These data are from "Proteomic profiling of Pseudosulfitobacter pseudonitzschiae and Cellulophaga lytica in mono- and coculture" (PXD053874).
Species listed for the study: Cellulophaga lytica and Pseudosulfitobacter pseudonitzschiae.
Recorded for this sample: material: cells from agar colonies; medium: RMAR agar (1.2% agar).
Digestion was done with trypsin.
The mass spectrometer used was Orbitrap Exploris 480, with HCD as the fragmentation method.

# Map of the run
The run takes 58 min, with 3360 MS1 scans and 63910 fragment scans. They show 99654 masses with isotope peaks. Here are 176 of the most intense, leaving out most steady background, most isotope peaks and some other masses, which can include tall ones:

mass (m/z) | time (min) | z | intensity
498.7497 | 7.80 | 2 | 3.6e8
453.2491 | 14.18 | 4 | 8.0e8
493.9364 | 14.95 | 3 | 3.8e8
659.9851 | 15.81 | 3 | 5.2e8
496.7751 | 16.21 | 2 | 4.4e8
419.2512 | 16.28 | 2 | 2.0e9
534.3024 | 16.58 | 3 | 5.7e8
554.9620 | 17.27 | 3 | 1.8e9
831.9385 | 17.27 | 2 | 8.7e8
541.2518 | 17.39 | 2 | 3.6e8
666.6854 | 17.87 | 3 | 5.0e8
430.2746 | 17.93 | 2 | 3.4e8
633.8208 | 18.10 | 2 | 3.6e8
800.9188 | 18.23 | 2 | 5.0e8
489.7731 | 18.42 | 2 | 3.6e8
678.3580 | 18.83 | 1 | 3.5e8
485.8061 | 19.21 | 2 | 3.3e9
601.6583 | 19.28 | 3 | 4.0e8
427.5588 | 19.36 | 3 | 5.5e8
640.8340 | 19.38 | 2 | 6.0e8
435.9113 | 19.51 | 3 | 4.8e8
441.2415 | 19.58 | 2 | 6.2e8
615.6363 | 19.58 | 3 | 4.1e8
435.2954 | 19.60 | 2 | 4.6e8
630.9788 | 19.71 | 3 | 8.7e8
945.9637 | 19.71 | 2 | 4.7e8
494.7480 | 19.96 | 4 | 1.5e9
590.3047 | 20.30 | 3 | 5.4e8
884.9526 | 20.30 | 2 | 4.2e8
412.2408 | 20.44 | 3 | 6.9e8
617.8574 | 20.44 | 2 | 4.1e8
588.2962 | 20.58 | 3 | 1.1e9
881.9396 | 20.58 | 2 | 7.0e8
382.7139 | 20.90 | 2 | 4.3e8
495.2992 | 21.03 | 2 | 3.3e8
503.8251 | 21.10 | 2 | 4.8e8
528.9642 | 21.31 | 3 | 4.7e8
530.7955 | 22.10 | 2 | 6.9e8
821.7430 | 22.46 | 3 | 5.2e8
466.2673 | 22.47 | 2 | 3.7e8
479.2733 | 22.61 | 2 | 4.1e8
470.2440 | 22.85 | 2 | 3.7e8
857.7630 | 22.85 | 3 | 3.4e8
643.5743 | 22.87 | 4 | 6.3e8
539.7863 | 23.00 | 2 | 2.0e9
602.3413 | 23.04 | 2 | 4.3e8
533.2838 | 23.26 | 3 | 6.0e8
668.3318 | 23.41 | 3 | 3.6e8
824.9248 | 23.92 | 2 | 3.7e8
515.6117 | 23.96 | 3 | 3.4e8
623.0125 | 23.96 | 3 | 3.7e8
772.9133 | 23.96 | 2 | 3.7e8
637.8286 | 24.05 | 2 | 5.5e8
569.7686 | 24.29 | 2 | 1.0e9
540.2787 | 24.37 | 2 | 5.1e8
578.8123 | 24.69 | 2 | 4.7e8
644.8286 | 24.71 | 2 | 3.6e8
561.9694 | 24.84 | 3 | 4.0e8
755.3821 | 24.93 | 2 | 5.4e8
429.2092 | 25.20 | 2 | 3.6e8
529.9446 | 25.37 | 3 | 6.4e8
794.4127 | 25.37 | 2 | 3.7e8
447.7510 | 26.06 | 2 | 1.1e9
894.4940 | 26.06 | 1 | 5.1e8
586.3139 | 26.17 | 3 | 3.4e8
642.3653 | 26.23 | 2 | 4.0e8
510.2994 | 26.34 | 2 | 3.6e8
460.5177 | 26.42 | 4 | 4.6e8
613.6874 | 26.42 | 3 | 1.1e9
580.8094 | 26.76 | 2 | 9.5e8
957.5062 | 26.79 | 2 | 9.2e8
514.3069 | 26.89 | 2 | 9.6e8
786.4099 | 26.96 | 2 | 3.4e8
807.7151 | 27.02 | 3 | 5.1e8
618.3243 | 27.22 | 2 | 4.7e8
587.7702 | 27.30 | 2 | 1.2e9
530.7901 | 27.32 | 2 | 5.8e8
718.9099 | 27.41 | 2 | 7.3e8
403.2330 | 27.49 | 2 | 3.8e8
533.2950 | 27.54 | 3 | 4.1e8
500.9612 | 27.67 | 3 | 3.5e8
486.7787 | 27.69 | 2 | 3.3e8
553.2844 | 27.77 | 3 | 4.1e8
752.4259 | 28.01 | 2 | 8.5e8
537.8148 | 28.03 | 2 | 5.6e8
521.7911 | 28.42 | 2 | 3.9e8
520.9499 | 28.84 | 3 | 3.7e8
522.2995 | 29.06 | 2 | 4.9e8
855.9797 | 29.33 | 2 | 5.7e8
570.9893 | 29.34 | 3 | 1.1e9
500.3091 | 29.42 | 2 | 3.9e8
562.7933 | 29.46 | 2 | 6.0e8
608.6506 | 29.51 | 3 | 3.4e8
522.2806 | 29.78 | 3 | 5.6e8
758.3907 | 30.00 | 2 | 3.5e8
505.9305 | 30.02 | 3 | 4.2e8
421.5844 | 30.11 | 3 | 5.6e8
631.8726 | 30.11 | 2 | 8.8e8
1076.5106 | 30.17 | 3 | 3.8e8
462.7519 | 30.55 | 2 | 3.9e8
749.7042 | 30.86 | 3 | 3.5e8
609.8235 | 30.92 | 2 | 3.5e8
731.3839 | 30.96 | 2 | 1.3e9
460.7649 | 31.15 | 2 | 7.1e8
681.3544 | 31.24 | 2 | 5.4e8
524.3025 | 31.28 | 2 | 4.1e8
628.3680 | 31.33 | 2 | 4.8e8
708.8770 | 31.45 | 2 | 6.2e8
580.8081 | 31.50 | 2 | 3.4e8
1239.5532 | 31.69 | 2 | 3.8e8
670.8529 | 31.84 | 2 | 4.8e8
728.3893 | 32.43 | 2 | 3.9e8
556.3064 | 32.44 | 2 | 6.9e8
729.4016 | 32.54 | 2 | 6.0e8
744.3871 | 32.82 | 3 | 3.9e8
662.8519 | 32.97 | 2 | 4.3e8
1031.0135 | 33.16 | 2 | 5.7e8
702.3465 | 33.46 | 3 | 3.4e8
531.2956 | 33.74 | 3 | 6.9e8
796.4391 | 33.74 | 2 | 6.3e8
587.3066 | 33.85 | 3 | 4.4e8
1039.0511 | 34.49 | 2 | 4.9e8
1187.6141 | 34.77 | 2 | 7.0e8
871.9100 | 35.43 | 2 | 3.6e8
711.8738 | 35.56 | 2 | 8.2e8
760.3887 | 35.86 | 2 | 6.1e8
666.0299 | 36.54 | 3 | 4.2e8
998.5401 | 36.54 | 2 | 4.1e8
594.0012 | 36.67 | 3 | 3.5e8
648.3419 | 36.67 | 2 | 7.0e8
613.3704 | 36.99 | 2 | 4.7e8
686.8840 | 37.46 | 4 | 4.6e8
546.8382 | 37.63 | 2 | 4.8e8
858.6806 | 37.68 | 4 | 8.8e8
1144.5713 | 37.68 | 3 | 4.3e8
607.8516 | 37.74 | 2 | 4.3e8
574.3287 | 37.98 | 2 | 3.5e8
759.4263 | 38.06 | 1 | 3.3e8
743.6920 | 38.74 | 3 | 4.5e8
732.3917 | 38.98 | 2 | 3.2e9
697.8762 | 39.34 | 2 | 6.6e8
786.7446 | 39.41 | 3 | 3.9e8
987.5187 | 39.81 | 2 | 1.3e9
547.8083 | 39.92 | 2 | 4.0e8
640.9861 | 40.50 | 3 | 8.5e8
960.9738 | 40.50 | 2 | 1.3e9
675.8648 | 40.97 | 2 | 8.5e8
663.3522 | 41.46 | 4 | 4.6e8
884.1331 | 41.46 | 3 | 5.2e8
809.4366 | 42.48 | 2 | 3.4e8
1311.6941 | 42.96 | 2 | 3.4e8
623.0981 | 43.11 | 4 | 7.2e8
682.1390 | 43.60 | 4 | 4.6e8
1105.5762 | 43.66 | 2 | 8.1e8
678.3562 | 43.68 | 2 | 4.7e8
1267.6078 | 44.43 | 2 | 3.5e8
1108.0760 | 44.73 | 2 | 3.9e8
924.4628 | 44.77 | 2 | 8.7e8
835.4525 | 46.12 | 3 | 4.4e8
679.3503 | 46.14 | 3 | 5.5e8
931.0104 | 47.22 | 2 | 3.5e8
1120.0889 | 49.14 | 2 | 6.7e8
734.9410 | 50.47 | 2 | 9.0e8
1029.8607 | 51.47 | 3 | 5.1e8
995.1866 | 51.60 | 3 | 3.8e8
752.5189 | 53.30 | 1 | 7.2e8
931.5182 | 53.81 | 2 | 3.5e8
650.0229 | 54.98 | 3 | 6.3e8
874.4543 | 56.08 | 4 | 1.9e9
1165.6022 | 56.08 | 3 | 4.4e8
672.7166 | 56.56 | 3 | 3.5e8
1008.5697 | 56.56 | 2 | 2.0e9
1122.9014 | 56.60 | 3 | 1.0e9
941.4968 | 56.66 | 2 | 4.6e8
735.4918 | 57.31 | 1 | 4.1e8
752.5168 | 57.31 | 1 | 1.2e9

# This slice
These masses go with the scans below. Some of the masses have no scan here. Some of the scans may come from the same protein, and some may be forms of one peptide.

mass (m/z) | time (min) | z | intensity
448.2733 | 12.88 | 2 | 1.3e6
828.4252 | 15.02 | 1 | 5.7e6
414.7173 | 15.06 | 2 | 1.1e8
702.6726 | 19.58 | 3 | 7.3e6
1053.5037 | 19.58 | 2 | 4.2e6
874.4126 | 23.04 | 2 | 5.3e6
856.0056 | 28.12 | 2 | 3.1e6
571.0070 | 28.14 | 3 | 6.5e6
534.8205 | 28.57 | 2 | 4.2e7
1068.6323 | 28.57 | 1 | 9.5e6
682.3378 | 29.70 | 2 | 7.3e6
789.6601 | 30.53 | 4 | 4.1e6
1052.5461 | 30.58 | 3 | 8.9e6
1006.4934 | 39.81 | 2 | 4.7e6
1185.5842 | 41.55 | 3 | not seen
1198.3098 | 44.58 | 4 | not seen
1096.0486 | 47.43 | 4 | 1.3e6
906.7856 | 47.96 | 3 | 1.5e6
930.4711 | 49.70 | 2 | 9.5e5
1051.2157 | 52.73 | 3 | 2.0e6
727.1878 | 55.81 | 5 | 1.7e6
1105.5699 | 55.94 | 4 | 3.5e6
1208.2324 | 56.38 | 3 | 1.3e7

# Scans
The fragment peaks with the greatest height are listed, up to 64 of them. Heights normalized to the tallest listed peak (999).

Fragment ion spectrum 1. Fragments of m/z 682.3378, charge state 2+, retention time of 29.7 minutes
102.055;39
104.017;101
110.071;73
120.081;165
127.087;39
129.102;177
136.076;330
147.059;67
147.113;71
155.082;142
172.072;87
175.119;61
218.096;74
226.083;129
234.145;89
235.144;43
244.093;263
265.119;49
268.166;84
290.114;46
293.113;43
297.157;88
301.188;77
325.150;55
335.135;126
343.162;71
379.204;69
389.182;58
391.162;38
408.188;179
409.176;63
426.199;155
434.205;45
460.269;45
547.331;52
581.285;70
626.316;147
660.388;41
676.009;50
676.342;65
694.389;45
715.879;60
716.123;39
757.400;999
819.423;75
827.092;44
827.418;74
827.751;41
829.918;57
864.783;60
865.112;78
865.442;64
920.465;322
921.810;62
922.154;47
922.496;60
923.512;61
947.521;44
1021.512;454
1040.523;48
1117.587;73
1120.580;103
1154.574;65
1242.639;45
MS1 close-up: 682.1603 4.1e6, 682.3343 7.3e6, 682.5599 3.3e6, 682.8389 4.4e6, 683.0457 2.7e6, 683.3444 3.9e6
Top candidate: ENVTYPAEVWR
Match confidence: 99%
Peak assignments:
y1+	175.119
y3+	460.269
y6+	757.400
y6++	379.204
y7+	920.465
y8+	1021.512
y9+	1120.580
b2+	244.093
b3+	343.162
b2-H2O+	226.083
b3-H2O+	325.150
b4-H2O+	426.199
a1+	102.055
int(TY)	265.119
imm. Y	136.076

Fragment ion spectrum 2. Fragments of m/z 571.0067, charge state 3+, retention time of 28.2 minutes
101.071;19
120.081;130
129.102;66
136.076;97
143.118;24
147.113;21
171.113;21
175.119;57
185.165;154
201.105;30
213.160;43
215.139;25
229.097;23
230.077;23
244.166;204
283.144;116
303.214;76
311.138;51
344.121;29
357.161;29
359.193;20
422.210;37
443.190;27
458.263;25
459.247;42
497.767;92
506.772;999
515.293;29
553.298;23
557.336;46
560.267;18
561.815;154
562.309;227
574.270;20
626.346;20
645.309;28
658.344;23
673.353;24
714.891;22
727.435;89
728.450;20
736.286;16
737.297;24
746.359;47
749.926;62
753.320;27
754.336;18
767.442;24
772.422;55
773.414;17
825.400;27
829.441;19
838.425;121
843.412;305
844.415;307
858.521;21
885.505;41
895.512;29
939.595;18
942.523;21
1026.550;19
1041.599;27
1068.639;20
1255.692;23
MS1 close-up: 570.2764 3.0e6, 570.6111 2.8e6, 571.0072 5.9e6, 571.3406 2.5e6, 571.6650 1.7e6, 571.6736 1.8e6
Top candidate: VISSQKELVGIVVDPK
Match confidence: 99%
Peak assignments:
y1+	147.113
y2+	244.166
y3+	359.193
y4+	458.263
y5+	557.336
y7+	727.435
y9+	939.595
y10+	1068.639
y14++	749.926
b2+	213.160
b7+	772.422
b8+	885.505
b10+	1041.599
y1-H2O+	129.102
b6-NH3+	626.346
a2+	185.165
imm. Q	101.071

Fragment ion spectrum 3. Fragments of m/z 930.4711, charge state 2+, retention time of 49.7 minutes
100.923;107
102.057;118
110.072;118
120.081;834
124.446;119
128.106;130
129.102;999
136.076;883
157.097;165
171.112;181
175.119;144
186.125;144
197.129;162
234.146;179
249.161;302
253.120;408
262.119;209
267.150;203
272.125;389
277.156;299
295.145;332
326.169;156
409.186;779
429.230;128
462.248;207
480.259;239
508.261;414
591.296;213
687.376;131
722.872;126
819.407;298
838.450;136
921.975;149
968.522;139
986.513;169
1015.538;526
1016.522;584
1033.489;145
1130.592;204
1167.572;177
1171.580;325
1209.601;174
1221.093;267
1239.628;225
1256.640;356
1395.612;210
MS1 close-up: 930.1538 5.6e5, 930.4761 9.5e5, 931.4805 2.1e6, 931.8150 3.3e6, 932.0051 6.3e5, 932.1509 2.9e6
Top candidate: not identified

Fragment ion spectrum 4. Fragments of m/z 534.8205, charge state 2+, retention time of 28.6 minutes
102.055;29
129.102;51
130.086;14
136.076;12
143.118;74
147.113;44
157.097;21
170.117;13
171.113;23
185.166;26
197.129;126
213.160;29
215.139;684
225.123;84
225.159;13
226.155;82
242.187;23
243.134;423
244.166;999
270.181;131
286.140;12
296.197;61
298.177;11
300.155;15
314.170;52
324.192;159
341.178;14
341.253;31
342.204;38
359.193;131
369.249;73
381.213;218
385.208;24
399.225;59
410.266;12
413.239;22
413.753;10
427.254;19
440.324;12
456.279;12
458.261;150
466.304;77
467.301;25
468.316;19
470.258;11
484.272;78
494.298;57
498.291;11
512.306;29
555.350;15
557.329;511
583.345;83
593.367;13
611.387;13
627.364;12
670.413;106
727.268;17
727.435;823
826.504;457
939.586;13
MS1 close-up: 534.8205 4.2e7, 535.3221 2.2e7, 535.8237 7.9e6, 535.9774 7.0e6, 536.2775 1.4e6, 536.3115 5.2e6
Relative to scan 2, the neutral mass is about 642.37 Da lighter. Recurring here: that scan's y1+, y2+, y3+, y4+, y5+, y7+ and y9+. Shifted by that mass: scan 2's b8+ to 243.134 (b2+ here), b10+ to 399.225 (b4+ here).
Top candidate: ELVGIVVDPK
Match confidence: 99%
Peak assignments:
y1+	147.113
y2+	244.166
y3+	359.193
y4+	458.261
y5+	557.329
y6+	670.413
y7+	727.435
y8+	826.504
y8++	413.753
y9+	939.586
b2+	243.134
b3+	342.204
b4+	399.225
b5+	512.306
y1-H2O+	129.102
y1-NH3+	130.086
y2-H2O+	226.155
y3-H2O+	341.178
b2-H2O+	225.123
b3-H2O+	324.192
b4-H2O+	381.213
b5-H2O+	494.298
b6-H2O+	593.367
a1+	102.055
a2+	215.139
int(GI-CO)	143.118
int(VG)	157.097
int(GI)	171.113
int(LV-CO)	185.166
int(LV)	213.160
int(LVG)	270.181
int(VVD)	314.170
int(VGIV)	369.249
int(IVVD)	427.254

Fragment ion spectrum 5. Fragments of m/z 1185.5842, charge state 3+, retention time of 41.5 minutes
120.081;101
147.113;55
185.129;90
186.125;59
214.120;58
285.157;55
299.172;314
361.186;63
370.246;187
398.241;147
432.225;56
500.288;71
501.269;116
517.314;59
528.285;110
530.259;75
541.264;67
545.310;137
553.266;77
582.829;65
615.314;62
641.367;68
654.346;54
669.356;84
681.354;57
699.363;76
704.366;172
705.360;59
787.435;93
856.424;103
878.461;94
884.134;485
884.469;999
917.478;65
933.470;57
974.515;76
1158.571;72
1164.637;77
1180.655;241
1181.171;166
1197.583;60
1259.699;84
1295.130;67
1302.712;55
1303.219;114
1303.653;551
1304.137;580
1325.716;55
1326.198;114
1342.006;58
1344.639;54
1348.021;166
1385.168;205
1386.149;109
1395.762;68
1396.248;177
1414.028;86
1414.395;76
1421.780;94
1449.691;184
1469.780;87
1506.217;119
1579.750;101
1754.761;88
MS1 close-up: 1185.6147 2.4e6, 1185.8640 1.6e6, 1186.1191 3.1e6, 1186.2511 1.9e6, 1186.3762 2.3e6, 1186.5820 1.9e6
Top candidate: no confident match

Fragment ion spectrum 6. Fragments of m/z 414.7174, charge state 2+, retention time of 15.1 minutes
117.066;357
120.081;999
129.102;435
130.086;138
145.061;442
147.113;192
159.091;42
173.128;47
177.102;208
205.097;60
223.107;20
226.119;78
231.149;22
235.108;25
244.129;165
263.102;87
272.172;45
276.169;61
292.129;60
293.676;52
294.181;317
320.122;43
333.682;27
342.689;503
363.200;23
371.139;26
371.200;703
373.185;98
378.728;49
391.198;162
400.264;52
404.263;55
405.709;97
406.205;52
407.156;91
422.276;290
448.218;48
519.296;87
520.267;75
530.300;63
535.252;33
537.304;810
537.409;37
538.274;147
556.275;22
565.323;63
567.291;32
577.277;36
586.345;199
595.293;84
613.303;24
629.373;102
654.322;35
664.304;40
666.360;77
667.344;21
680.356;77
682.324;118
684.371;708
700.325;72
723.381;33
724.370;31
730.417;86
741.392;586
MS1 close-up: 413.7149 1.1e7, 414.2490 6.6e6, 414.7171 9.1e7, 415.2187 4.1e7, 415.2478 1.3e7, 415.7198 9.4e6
Top candidate: SGFDKFK
Match confidence: 99%
Peak assignments:
y1+	147.113
y2+	294.181
y3+	422.276
y4+	537.304
y5+	684.371
y5++	342.689
y6+	741.392
y6++	371.200
b2+	145.061
b3+	292.129
b4+	407.156
b5+	535.252
b6+	682.324
y1-H2O+	129.102
y1-NH3+	130.086
y2-H2O+	276.169
y3-H2O+	404.263
y4-H2O+	519.296
y5-H2O+	666.360
y5-NH3+	667.344
y5-H2O++	333.682
y6-H2O+	723.381
y6-NH3+	724.370
b6-H2O+	664.304
a2+	117.066
a6+	654.322
precursor-H2O++	405.709
precursor-NH3++	406.205
int(GF-CO)	177.102
int(GF)	205.097
int(FD-CO)	235.108
int(DK)	244.129
int(FD)	263.102
int(GFD)	320.122
int(FDK)	391.198
int(GFDK)	448.218
imm. F	120.081

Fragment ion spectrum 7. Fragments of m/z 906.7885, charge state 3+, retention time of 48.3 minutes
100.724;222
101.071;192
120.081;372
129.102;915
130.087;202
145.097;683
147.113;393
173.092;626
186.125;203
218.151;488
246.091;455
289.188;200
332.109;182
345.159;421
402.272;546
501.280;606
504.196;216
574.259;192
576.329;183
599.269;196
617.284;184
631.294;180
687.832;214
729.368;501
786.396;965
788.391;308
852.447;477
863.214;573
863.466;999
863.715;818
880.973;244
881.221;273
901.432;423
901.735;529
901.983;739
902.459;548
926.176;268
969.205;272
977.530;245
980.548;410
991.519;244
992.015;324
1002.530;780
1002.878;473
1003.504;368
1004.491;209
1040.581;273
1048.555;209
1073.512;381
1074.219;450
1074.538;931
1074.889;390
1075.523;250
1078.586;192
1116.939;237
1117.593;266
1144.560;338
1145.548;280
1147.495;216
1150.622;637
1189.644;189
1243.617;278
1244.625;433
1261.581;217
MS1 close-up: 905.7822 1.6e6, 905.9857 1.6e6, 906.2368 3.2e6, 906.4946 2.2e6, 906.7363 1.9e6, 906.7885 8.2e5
Top candidate: no confident match
A peptide near this m/z would explain some peaks: NMVTGAAQMDGAILVVAATDGPMPQTR (3+, m/z 905.78): b2+ 246.091, b3+ 345.159, y4+ 501.280, y6+ 729.368, y7+ 786.396, y10+ 1073.512, y12+ 1243.617

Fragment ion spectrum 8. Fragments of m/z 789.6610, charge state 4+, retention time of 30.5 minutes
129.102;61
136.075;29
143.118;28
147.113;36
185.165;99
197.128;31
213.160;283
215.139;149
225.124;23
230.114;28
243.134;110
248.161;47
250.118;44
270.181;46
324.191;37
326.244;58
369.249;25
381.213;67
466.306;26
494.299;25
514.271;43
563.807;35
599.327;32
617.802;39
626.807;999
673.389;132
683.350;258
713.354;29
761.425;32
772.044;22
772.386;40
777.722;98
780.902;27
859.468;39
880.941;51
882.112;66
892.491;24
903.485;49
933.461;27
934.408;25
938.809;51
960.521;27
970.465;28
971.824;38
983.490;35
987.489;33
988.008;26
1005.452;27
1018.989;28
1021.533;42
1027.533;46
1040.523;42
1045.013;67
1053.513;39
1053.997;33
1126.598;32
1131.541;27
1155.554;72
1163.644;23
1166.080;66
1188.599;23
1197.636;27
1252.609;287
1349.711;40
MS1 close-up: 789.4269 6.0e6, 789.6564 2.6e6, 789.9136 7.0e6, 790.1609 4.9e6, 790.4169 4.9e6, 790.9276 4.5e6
Top candidate: ELVGIVVDPKAETADIDTTNNTWPAKETK
Match confidence: 90%
Peak assignments:
y1+	147.113
y2+	248.161
y6+	673.389
y7+	859.468
y8+	960.521
y10+	1188.599
y19++	1053.513
y21++	1166.080
y21+++	777.722
y24+++	882.112
y26+++	938.809
y27+++	971.824
b2+	243.134
y1-H2O+	129.102
b2-H2O+	225.124
b3-H2O+	324.191
b4-H2O+	381.213
b5-H2O+	494.299
a2+	215.139
int(LVG)	270.181
int(VGIV)	369.249

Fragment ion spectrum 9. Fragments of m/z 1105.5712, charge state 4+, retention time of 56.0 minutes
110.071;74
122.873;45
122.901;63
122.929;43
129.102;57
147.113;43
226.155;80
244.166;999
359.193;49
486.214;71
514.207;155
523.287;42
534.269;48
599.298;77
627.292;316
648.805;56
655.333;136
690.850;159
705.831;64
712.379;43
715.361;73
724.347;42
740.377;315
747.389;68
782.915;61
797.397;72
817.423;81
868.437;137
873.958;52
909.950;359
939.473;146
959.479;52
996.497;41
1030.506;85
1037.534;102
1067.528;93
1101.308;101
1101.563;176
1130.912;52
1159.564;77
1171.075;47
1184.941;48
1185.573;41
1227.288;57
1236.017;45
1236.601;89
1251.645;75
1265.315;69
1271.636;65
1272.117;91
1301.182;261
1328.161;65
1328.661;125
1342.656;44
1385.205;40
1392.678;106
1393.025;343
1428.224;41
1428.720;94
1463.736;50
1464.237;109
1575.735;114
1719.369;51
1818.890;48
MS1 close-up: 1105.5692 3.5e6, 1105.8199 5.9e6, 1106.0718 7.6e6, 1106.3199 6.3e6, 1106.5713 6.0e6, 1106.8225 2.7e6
Top candidate: unknown

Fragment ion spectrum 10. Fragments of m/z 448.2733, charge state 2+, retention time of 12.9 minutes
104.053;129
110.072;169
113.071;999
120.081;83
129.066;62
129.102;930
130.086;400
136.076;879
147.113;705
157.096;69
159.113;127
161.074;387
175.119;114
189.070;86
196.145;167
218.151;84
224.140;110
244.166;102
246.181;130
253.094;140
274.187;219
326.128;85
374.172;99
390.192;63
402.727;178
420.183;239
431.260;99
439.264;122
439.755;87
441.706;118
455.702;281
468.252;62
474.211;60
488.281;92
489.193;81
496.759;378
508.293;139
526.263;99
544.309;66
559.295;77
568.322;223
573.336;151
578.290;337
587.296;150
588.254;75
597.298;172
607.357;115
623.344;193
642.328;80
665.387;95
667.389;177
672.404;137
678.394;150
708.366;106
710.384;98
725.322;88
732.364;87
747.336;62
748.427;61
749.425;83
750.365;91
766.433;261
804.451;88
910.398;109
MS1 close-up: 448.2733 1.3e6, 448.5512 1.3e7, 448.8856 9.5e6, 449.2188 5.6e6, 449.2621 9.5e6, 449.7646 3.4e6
Top candidate: APAAKAPAAK
Match confidence: 30%
Runners-up: KTIEYIK isolated at M+1, probability 10%
Peak assignments (best match):
y1+	147.113
y2+	218.151
b5+	439.264
b7+	607.357
b8+	678.394
b9+	749.425
y1-H2O+	129.102
y1-NH3+	130.086
precursor-NH3++	439.755
Probable second peptide in the scan: GMYGMHVHNAVK (3+, m/z 448.55): b2+ 189.070, y2+ 246.181, y4+ 431.260, y5+ 568.322, y6+ 667.389, y7+ 804.451

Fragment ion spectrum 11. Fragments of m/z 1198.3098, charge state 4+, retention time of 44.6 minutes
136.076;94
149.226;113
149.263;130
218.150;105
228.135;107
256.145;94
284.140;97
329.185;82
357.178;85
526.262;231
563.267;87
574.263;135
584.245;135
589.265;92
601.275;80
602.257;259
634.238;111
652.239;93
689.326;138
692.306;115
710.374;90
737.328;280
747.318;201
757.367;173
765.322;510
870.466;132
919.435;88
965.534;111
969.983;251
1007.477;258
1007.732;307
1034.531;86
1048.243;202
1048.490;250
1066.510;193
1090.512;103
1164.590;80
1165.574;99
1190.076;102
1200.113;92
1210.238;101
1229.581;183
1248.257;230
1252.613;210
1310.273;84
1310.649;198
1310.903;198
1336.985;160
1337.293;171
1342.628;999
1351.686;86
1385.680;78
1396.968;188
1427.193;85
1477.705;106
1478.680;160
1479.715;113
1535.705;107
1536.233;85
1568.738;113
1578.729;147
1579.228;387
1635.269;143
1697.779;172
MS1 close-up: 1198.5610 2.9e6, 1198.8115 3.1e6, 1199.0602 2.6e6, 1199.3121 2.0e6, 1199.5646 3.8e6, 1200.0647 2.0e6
Top candidate: none found

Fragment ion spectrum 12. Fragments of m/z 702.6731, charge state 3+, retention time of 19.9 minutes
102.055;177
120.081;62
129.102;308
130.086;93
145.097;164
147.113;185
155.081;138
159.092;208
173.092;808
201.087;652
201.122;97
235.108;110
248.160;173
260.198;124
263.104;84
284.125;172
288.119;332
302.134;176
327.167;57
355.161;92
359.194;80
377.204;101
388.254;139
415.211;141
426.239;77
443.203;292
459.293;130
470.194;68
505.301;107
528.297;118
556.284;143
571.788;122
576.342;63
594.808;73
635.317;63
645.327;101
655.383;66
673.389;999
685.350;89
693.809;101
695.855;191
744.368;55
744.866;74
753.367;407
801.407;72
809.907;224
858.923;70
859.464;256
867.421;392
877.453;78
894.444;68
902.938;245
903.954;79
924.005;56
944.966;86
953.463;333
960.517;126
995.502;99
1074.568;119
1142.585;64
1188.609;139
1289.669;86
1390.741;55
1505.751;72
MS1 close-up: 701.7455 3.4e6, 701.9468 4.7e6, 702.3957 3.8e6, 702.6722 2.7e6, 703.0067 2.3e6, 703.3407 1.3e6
Against scan 8, this peptide measures about 1049.62 Da lighter. Recurring here: that scan's y1+, y2+, y6+, y7+, y8+ and y10+.
Top candidate: AETADIDTTNNTWPAKETK
Match confidence: 99%
Peak assignments:
y1+	147.113
y2+	248.160
y3+	377.204
y4+	505.301
y5+	576.342
y6+	673.389
y7+	859.464
y8+	960.517
y9+	1074.568
y10+	1188.609
y10++	594.808
y11+	1289.669
y11++	645.327
y12++	695.855
y13+	1505.751
y13++	753.367
y14++	809.907
y15++	867.421
y16++	902.938
y17++	953.463
b2+	201.087
b3+	302.134
y1-H2O+	129.102
y1-NH3+	130.086
y3-H2O+	359.194
y6-H2O+	655.383
y13-H2O++	744.368
y13-NH3++	744.866
y14-NH3++	801.407
y15-NH3++	858.923
y17-NH3++	944.966
b3-H2O+	284.125
b4-H2O+	355.161
b5-H2O+	470.194
a2+	173.092
int(TAD)	288.119
imm. E	102.055
imm. W	159.092

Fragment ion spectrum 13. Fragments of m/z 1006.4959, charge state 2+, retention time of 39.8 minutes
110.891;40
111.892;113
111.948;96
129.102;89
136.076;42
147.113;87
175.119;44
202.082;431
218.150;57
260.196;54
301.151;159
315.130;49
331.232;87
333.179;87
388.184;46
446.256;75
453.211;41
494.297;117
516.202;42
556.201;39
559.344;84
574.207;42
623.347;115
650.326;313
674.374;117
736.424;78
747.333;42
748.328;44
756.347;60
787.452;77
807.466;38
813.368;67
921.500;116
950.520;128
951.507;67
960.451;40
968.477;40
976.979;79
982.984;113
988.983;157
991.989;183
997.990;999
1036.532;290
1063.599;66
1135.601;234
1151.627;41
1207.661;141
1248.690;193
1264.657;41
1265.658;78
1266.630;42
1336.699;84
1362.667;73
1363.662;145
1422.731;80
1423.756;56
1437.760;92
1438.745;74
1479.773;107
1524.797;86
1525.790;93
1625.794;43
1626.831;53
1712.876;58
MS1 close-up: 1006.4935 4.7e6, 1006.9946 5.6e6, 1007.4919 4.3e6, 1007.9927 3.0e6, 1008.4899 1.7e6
Top candidate: unassigned
A peptide near this m/z would explain some peaks: SNVSTSTEGSLYIDLIDAK (2+, m/z 1007.01): y1+ 147.113, b2+ 202.082, y2+ 218.150, b3+ 301.151, y3+ 333.179, b4+ 388.184, y5+ 559.344, y6+ 674.374, y7+ 787.452, y8+ 950.520, y9+ 1063.599, y11+ 1207.661, y12+ 1336.699

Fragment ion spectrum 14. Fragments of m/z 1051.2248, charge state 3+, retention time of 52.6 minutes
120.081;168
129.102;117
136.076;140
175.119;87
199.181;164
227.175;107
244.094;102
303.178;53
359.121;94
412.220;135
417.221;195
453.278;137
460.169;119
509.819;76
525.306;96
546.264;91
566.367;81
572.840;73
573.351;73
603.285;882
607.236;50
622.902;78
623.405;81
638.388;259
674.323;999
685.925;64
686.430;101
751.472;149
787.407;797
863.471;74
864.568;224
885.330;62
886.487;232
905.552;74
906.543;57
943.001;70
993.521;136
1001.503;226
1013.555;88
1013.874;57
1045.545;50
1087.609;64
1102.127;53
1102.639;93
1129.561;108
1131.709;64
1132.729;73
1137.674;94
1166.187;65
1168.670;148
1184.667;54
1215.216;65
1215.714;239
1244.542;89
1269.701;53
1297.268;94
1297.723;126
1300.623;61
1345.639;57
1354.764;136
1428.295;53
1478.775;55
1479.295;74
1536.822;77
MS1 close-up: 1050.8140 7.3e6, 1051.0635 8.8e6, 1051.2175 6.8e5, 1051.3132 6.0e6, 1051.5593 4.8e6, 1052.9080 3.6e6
Top candidate: no reliable match
A peptide near this m/z would explain some peaks: LLPADKILPVAISGVIGYTHLTGVYDFTDQDVIAGENQR (4+, m/z 1050.56): y1+ 175.119, b2+ 227.175, y2+ 303.178, y3+ 417.221, y4+ 546.264, y5+ 603.285, b6+ 638.388, y6+ 674.323, b7+ 751.472, y7+ 787.407, y9+ 1001.503, y10+ 1129.561, b11+ 1131.709, y12+ 1345.639

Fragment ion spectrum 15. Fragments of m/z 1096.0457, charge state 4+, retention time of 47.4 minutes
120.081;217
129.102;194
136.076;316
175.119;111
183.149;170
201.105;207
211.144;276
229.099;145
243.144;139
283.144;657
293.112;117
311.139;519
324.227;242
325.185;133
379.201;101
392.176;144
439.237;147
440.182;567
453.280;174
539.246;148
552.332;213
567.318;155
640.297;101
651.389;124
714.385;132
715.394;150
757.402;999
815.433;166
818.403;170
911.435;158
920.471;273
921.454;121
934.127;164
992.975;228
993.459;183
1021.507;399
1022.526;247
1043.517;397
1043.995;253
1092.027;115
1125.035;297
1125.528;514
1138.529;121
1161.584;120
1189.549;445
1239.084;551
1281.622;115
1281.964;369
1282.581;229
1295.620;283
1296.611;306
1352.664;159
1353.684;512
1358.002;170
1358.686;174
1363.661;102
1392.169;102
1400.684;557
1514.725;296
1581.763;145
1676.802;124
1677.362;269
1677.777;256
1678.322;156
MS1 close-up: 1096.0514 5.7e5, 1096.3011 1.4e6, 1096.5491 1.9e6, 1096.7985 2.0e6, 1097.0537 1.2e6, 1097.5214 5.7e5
Relative to scan 1, the neutral mass is about 3017.49 Da heavier. Recurring here: scan 1's y1+, y6+, y6++, y7+ and y8+.
Top candidate: FYEVTFNKPGGIPMPLIVEYTYADGSKENVTYPAEVWR
Match confidence: 99%
Peak assignments:
y1+	175.119
y6+	757.402
y6++	379.201
y7+	920.471
y8+	1021.507
y11+	1363.661
y14++	818.403
y16++	911.435
y17++	992.975
y18++	1043.517
y19++	1125.035
y20++	1189.549
y21++	1239.084
y22++	1295.620
y24++	1400.684
y24+++	934.127
y26++	1514.725
y30++	1676.802
y34+++	1281.622
b2+	311.139
b3+	440.182
b4+	539.246
b5+	640.297
b12+	1353.684
b14+	1581.763
y24-NH3++	1392.169
a2+	283.144
int(IP-CO)	183.149
int(PM-CO)	201.105
int(IP)	211.144
int(PM)	229.099
int(NK)	243.144
int(YE)	293.112
int(PLI)	324.227
int(PGGI)	325.185
int(IPMP)	439.237
int(PMPLIV)	651.389
imm. F	120.081
imm. Y	136.076
y19++ isotope	1125.528
y34+++ isotope	1281.964

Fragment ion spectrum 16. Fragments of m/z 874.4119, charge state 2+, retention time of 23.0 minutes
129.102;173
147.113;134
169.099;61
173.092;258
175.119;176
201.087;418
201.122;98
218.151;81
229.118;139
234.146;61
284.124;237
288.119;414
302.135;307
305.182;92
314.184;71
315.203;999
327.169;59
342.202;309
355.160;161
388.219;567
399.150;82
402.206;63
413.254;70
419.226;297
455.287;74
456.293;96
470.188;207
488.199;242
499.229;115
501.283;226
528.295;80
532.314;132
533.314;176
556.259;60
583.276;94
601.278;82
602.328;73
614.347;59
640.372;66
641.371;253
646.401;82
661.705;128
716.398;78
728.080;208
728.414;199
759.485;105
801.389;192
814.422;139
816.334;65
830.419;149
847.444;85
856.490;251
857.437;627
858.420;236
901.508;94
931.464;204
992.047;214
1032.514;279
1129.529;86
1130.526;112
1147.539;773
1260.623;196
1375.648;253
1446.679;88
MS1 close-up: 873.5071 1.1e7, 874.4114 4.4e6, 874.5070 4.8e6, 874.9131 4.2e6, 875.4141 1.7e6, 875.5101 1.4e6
Against scan 12, this peptide measures about 358.19 Da lighter. Recurring here: scan 12's b2+, b3+ and y1+. Shifted by that mass: scan 12's y5+ to 218.151 (y2+ here), y6+ to 315.203 (y3+ here), y7+ to 501.283 (y4+ here), y8+ to 602.328 (y5+ here), y10+ to 830.419 (y7+ here).
Top candidate: AETADIDTTNNTWPAK
Match confidence: 99%
Peak assignments:
y1+	147.113
y2+	218.151
y3+	315.203
y4+	501.283
y5+	602.328
y7+	830.419
y8+	931.464
y9+	1032.514
y10+	1147.539
y11+	1260.623
y12+	1375.648
y13+	1446.679
b2+	201.087
b3+	302.135
b5+	488.199
b6+	601.278
y1-H2O+	129.102
y2-NH3+	201.122
y10-H2O+	1129.529
b3-H2O+	284.124
b4-H2O+	355.160
b5-H2O+	470.188
b6-H2O+	583.276
a2+	173.092
int(PA)	169.099
int(DI)	229.118
int(TAD)	288.119
int(NTWP)	499.229
y10-H2O+ isotope	1130.526

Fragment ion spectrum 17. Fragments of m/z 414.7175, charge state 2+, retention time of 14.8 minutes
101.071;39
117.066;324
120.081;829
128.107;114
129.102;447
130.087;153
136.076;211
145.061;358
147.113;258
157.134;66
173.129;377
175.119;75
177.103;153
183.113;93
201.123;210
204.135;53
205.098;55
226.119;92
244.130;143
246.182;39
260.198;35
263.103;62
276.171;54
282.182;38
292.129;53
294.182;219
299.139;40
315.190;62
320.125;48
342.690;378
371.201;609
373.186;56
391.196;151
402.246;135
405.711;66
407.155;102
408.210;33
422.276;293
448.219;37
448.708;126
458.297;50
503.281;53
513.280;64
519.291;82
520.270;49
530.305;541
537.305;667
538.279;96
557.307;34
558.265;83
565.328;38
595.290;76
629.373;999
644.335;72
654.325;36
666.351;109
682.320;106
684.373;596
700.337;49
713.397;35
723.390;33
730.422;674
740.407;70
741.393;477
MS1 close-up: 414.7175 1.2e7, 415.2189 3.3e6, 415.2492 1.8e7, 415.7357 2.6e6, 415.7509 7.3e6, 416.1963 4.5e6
Same precursor as scan 6 and at about the same time. Shared peaks include scan 6's y1+, y2+, y3+, y4+, y5+, y5++, y6+ and y6++.
Top candidate: SGFDKFK
Match confidence: 99%
Peak assignments:
y1+	147.113
y2+	294.182
y3+	422.276
y4+	537.305
y5+	684.373
y5++	342.690
y6+	741.393
y6++	371.201
b2+	145.061
b3+	292.129
b4+	407.155
b6+	682.320
y1-H2O+	129.102
y1-NH3+	130.087
y2-H2O+	276.171
y4-H2O+	519.291
y6-H2O+	723.390
a2+	117.066
a6+	654.325
precursor-H2O++	405.711
int(GF-CO)	177.103
int(GF)	205.098
int(DK)	244.130
int(FD)	263.103
int(GFD)	320.125
int(FDK)	391.196
int(GFDK)	448.219
imm. F	120.081
Probable second peptide in the scan: VTVQNLR (2+, m/z 415.25): y1+ 175.119, b2+ 201.123, y3+ 402.246, y4+ 530.305, y5+ 629.373, y6+ 730.422

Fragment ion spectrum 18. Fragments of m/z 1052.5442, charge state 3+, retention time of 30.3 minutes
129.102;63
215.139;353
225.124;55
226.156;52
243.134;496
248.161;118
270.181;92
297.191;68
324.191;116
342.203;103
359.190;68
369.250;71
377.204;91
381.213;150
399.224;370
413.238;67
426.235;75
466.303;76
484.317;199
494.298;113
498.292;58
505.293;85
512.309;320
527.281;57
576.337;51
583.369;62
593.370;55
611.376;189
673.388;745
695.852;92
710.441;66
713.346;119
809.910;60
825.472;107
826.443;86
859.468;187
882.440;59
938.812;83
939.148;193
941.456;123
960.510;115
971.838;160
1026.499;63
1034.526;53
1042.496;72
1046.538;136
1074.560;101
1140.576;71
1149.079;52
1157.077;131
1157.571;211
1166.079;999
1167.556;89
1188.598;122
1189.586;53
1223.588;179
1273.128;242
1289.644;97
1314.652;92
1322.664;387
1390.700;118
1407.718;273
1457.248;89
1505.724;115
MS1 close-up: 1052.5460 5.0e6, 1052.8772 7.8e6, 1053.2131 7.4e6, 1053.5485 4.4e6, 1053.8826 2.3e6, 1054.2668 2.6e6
Same neutral mass as scan 8, in a different charge state and at about the same time. Shared peaks include that scan's y2+, y6+, y7+, y8+, y10+, y21++, y26+++ and y27+++.
Top candidate: ELVGIVVDPKAETADIDTTNNTWPAKETK
Match confidence: 99%
Peak assignments:
y2+	248.161
y3+	377.204
y5+	576.337
y6+	673.388
y7+	859.468
y8+	960.510
y9+	1074.560
y10+	1188.598
y11+	1289.644
y12+	1390.700
y12++	695.852
y13+	1505.724
y14++	809.910
y21++	1166.079
y22++	1223.588
y23++	1273.128
y24++	1322.664
y26++	1407.718
y26+++	938.812
y27++	1457.248
y27+++	971.838
b2+	243.134
b3+	342.203
b4+	399.224
b5+	512.309
b6+	611.376
b7+	710.441
b8+	825.472
b22++	1149.079
y1-H2O+	129.102
y3-H2O+	359.190
y21-H2O++	1157.077
y21-NH3++	1157.571
b2-H2O+	225.124
b3-H2O+	324.191
b4-H2O+	381.213
b5-H2O+	494.298
b6-H2O+	593.370
b22-NH3++	1140.576
a2+	215.139
a5+	484.317
precursor-H2O+++	1046.538
int(PK)	226.156
int(LVG)	270.181
int(PKA)	297.191
int(VGIV)	369.250
int(PKAE)	426.235
int(PKAET)	527.281
y26+++ isotope	939.148

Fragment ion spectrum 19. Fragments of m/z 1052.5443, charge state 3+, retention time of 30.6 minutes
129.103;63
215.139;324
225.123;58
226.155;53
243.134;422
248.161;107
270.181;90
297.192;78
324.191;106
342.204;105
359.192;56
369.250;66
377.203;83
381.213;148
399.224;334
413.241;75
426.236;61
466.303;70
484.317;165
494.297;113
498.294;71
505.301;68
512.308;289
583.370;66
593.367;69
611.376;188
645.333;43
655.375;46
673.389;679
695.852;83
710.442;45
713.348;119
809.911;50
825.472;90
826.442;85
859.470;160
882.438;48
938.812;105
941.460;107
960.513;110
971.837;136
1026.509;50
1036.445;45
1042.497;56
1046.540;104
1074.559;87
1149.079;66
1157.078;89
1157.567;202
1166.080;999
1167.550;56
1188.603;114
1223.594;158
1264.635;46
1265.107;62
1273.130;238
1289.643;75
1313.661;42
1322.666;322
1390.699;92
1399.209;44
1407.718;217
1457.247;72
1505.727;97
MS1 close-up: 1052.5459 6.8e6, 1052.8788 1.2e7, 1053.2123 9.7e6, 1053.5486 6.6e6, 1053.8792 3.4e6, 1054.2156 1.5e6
Same precursor as scan 18 and at about the same time. Shared peaks include that scan's y21++, y22++, y23++, y24++, y26++, y26+++, y27++ and y27+++.
Top candidate: ELVGIVVDPKAETADIDTTNNTWPAKETK
Match confidence: 99%
Peak assignments:
y2+	248.161
y3+	377.203
y4+	505.301
y6+	673.389
y7+	859.470
y8+	960.513
y9+	1074.559
y10+	1188.603
y11+	1289.643
y11++	645.333
y12+	1390.699
y12++	695.852
y13+	1505.727
y14++	809.911
y21++	1166.080
y22++	1223.594
y23++	1273.130
y24++	1322.666
y26++	1407.718
y26+++	938.812
y27++	1457.247
y27+++	971.837
b2+	243.134
b3+	342.204
b4+	399.224
b5+	512.308
b6+	611.376
b7+	710.442
b8+	825.472
b22++	1149.079
y1-H2O+	129.103
y3-H2O+	359.192
y6-H2O+	655.375
y21-H2O++	1157.078
y21-NH3++	1157.567
y24-H2O++	1313.661
y26-NH3++	1399.209
b2-H2O+	225.123
b3-H2O+	324.191
b4-H2O+	381.213
b5-H2O+	494.297
b6-H2O+	593.367
a2+	215.139
a5+	484.317
precursor-H2O+++	1046.540
int(PK)	226.155
int(LVG)	270.181
int(PKA)	297.192
int(VGIV)	369.250
int(PKAE)	426.236

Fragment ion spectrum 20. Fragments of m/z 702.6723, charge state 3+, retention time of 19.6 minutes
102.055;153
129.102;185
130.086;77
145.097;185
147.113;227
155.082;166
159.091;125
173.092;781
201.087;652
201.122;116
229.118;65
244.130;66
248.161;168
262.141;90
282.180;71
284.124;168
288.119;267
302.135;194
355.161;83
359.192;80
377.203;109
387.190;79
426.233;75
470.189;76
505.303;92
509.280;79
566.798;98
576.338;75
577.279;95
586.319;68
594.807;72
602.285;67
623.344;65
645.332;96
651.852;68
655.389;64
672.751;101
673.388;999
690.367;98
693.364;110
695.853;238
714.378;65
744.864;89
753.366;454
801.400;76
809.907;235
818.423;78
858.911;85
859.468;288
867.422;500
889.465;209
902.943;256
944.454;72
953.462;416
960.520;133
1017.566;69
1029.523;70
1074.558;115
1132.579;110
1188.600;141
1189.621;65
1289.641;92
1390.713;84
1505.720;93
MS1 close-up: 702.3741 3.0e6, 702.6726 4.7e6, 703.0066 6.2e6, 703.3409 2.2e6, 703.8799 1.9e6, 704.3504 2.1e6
The same precursor as scan 12 and at about the same time. The peaks in common include that scan's y11++, y12++, y13+, y13++, y14++, y15++, y16++ and y17++.
Top candidate: AETADIDTTNNTWPAKETK
Match confidence: 99%
Peak assignments:
y1+	147.113
y2+	248.161
y3+	377.203
y4+	505.303
y5+	576.338
y6+	673.388
y7+	859.468
y8+	960.520
y9+	1074.558
y10+	1188.600
y10++	594.807
y11+	1289.641
y11++	645.332
y12+	1390.713
y12++	695.853
y13+	1505.720
y13++	753.366
y14++	809.907
y15++	867.422
y16++	902.943
y17++	953.462
b2+	201.087
b3+	302.135
y1-H2O+	129.102
y1-NH3+	130.086
y3-H2O+	359.192
y14-NH3++	801.400
y15-NH3++	858.911
y17-H2O++	944.454
b3-H2O+	284.124
b4-H2O+	355.161
b5-H2O+	470.189
a2+	173.092
int(DI-CO)	201.122
int(DI)	229.118
int(TAD)	288.119
int(PAKE)	426.233
imm. E	102.055
imm. W	159.091
Probable second peptide in the scan: TGIDKAQISDLDK (2+, m/z 702.37): y2+ 262.141, b4+ 387.190, b6+ 586.319, y6+ 690.367, b7+ 714.378, y7+ 818.423, y8+ 889.465, y9+ 1017.566, b10+ 1029.523, y10+ 1132.579

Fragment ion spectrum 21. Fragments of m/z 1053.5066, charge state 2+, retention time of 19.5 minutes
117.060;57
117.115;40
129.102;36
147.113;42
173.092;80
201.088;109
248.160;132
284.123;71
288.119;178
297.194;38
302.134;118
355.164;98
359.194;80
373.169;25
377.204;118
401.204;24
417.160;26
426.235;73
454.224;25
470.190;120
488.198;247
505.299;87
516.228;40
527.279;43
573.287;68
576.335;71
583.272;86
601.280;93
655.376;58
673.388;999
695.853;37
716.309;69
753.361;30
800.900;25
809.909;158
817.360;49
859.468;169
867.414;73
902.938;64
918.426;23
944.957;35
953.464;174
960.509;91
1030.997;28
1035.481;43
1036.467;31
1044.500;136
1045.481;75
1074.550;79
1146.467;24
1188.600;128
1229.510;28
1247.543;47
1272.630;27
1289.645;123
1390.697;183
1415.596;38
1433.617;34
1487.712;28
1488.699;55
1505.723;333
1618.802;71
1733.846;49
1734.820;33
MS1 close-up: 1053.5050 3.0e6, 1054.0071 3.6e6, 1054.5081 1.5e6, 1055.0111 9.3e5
The same neutral mass as scan 12, at another charge and at about the same time. Shared peaks include scan 12's y11+, y12++, y13+, y13++, y14++, y15++, y16++ and y17++.
Top candidate: AETADIDTTNNTWPAKETK
Match confidence: 99%
Peak assignments:
y1+	147.113
y2+	248.160
y3+	377.204
y4+	505.299
y5+	576.335
y6+	673.388
y7+	859.468
y8+	960.509
y9+	1074.550
y10+	1188.600
y11+	1289.645
y12+	1390.697
y12++	695.853
y13+	1505.723
y13++	753.361
y14+	1618.802
y14++	809.909
y15+	1733.846
y15++	867.414
y16++	902.938
y17++	953.464
b2+	201.088
b3+	302.134
b4+	373.169
b5+	488.198
b6+	601.280
b7+	716.309
b8+	817.360
b12+	1247.543
b13+	1433.617
y1-H2O+	129.102
y3-H2O+	359.194
y6-H2O+	655.376
y11-NH3+	1272.630
y13-H2O+	1487.712
y13-NH3+	1488.699
y14-H2O++	800.900
y17-NH3++	944.957
b3-H2O+	284.123
b4-H2O+	355.164
b5-H2O+	470.190
b6-H2O+	583.272
b12-H2O+	1229.510
b13-H2O+	1415.596
a2+	173.092
a6+	573.287
precursor-H2O++	1044.500
int(TAD)	288.119
int(PAK)	297.194
int(TADI)	401.204
int(ETAD)	417.160
int(PAKE)	426.235
int(PAKET)	527.279

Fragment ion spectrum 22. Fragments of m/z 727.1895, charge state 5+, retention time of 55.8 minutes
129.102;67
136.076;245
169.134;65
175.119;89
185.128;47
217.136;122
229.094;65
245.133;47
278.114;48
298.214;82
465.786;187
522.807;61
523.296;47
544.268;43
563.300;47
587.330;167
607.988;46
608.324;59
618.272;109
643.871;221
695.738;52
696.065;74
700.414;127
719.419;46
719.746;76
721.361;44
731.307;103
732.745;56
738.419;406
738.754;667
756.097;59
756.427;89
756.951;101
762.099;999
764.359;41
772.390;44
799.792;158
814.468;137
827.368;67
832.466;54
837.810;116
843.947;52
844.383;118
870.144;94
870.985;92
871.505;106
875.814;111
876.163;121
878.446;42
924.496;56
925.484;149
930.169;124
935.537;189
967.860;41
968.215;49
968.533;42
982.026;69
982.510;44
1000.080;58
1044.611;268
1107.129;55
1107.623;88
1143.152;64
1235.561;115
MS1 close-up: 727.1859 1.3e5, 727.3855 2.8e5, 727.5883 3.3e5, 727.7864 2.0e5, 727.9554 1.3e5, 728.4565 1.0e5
Top candidate: unassigned

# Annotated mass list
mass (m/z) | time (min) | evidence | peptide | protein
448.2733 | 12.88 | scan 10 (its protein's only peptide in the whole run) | APAAKAPAAK (only a guess) | NADH dehydrogenase subunit E (A0A073J859), if the peptide is right (rests on one peptide)
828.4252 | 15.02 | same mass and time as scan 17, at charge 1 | SGFDKFK | Putative aminopeptidase (F0RAP3)
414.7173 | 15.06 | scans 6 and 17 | SGFDKFK | Putative aminopeptidase (F0RAP3)
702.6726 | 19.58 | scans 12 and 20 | AETADIDTTNNTWPAKETK | Putative aminopeptidase (F0RAP3)
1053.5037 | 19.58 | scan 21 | AETADIDTTNNTWPAKETK | Putative aminopeptidase (F0RAP3)
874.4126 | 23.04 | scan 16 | AETADIDTTNNTWPAK | Putative aminopeptidase (F0RAP3)
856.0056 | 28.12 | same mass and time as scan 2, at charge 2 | VISSQKELVGIVVDPK | Putative aminopeptidase (F0RAP3)
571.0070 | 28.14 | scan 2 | VISSQKELVGIVVDPK | Putative aminopeptidase (F0RAP3)
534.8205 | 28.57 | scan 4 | ELVGIVVDPK | Putative aminopeptidase (F0RAP3)
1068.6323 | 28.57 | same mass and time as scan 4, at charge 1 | ELVGIVVDPK | Putative aminopeptidase (F0RAP3)
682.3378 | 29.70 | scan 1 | ENVTYPAEVWR | Putative aminopeptidase (F0RAP3)
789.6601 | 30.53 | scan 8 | ELVGIVVDPKAETADIDTTNNTWPAKETK | Putative aminopeptidase (F0RAP3)
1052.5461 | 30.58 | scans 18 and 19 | ELVGIVVDPKAETADIDTTNNTWPAKETK | Putative aminopeptidase (F0RAP3)
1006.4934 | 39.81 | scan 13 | unknown | -
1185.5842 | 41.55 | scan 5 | unknown | -
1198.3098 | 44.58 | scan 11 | unknown | -
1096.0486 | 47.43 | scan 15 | FYEVTFNKPGGIPMPLIVEYTYADGSKENVTYPAEVWR | Putative aminopeptidase (F0RAP3)
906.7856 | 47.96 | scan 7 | unknown | -
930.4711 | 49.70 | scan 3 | unknown | -
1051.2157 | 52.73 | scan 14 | unknown | -
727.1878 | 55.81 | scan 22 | unknown | -
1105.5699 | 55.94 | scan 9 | unknown | -
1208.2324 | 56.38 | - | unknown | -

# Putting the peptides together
- Scans 1, 2, 4, 6, 8, 12, 15, 16, 17, 18, 19, 20 and 21: 8 peptides of Putative aminopeptidase (Celly_0601, F0RAP3). These scans cover residues 677-714 and 723-764 of its 769 residues.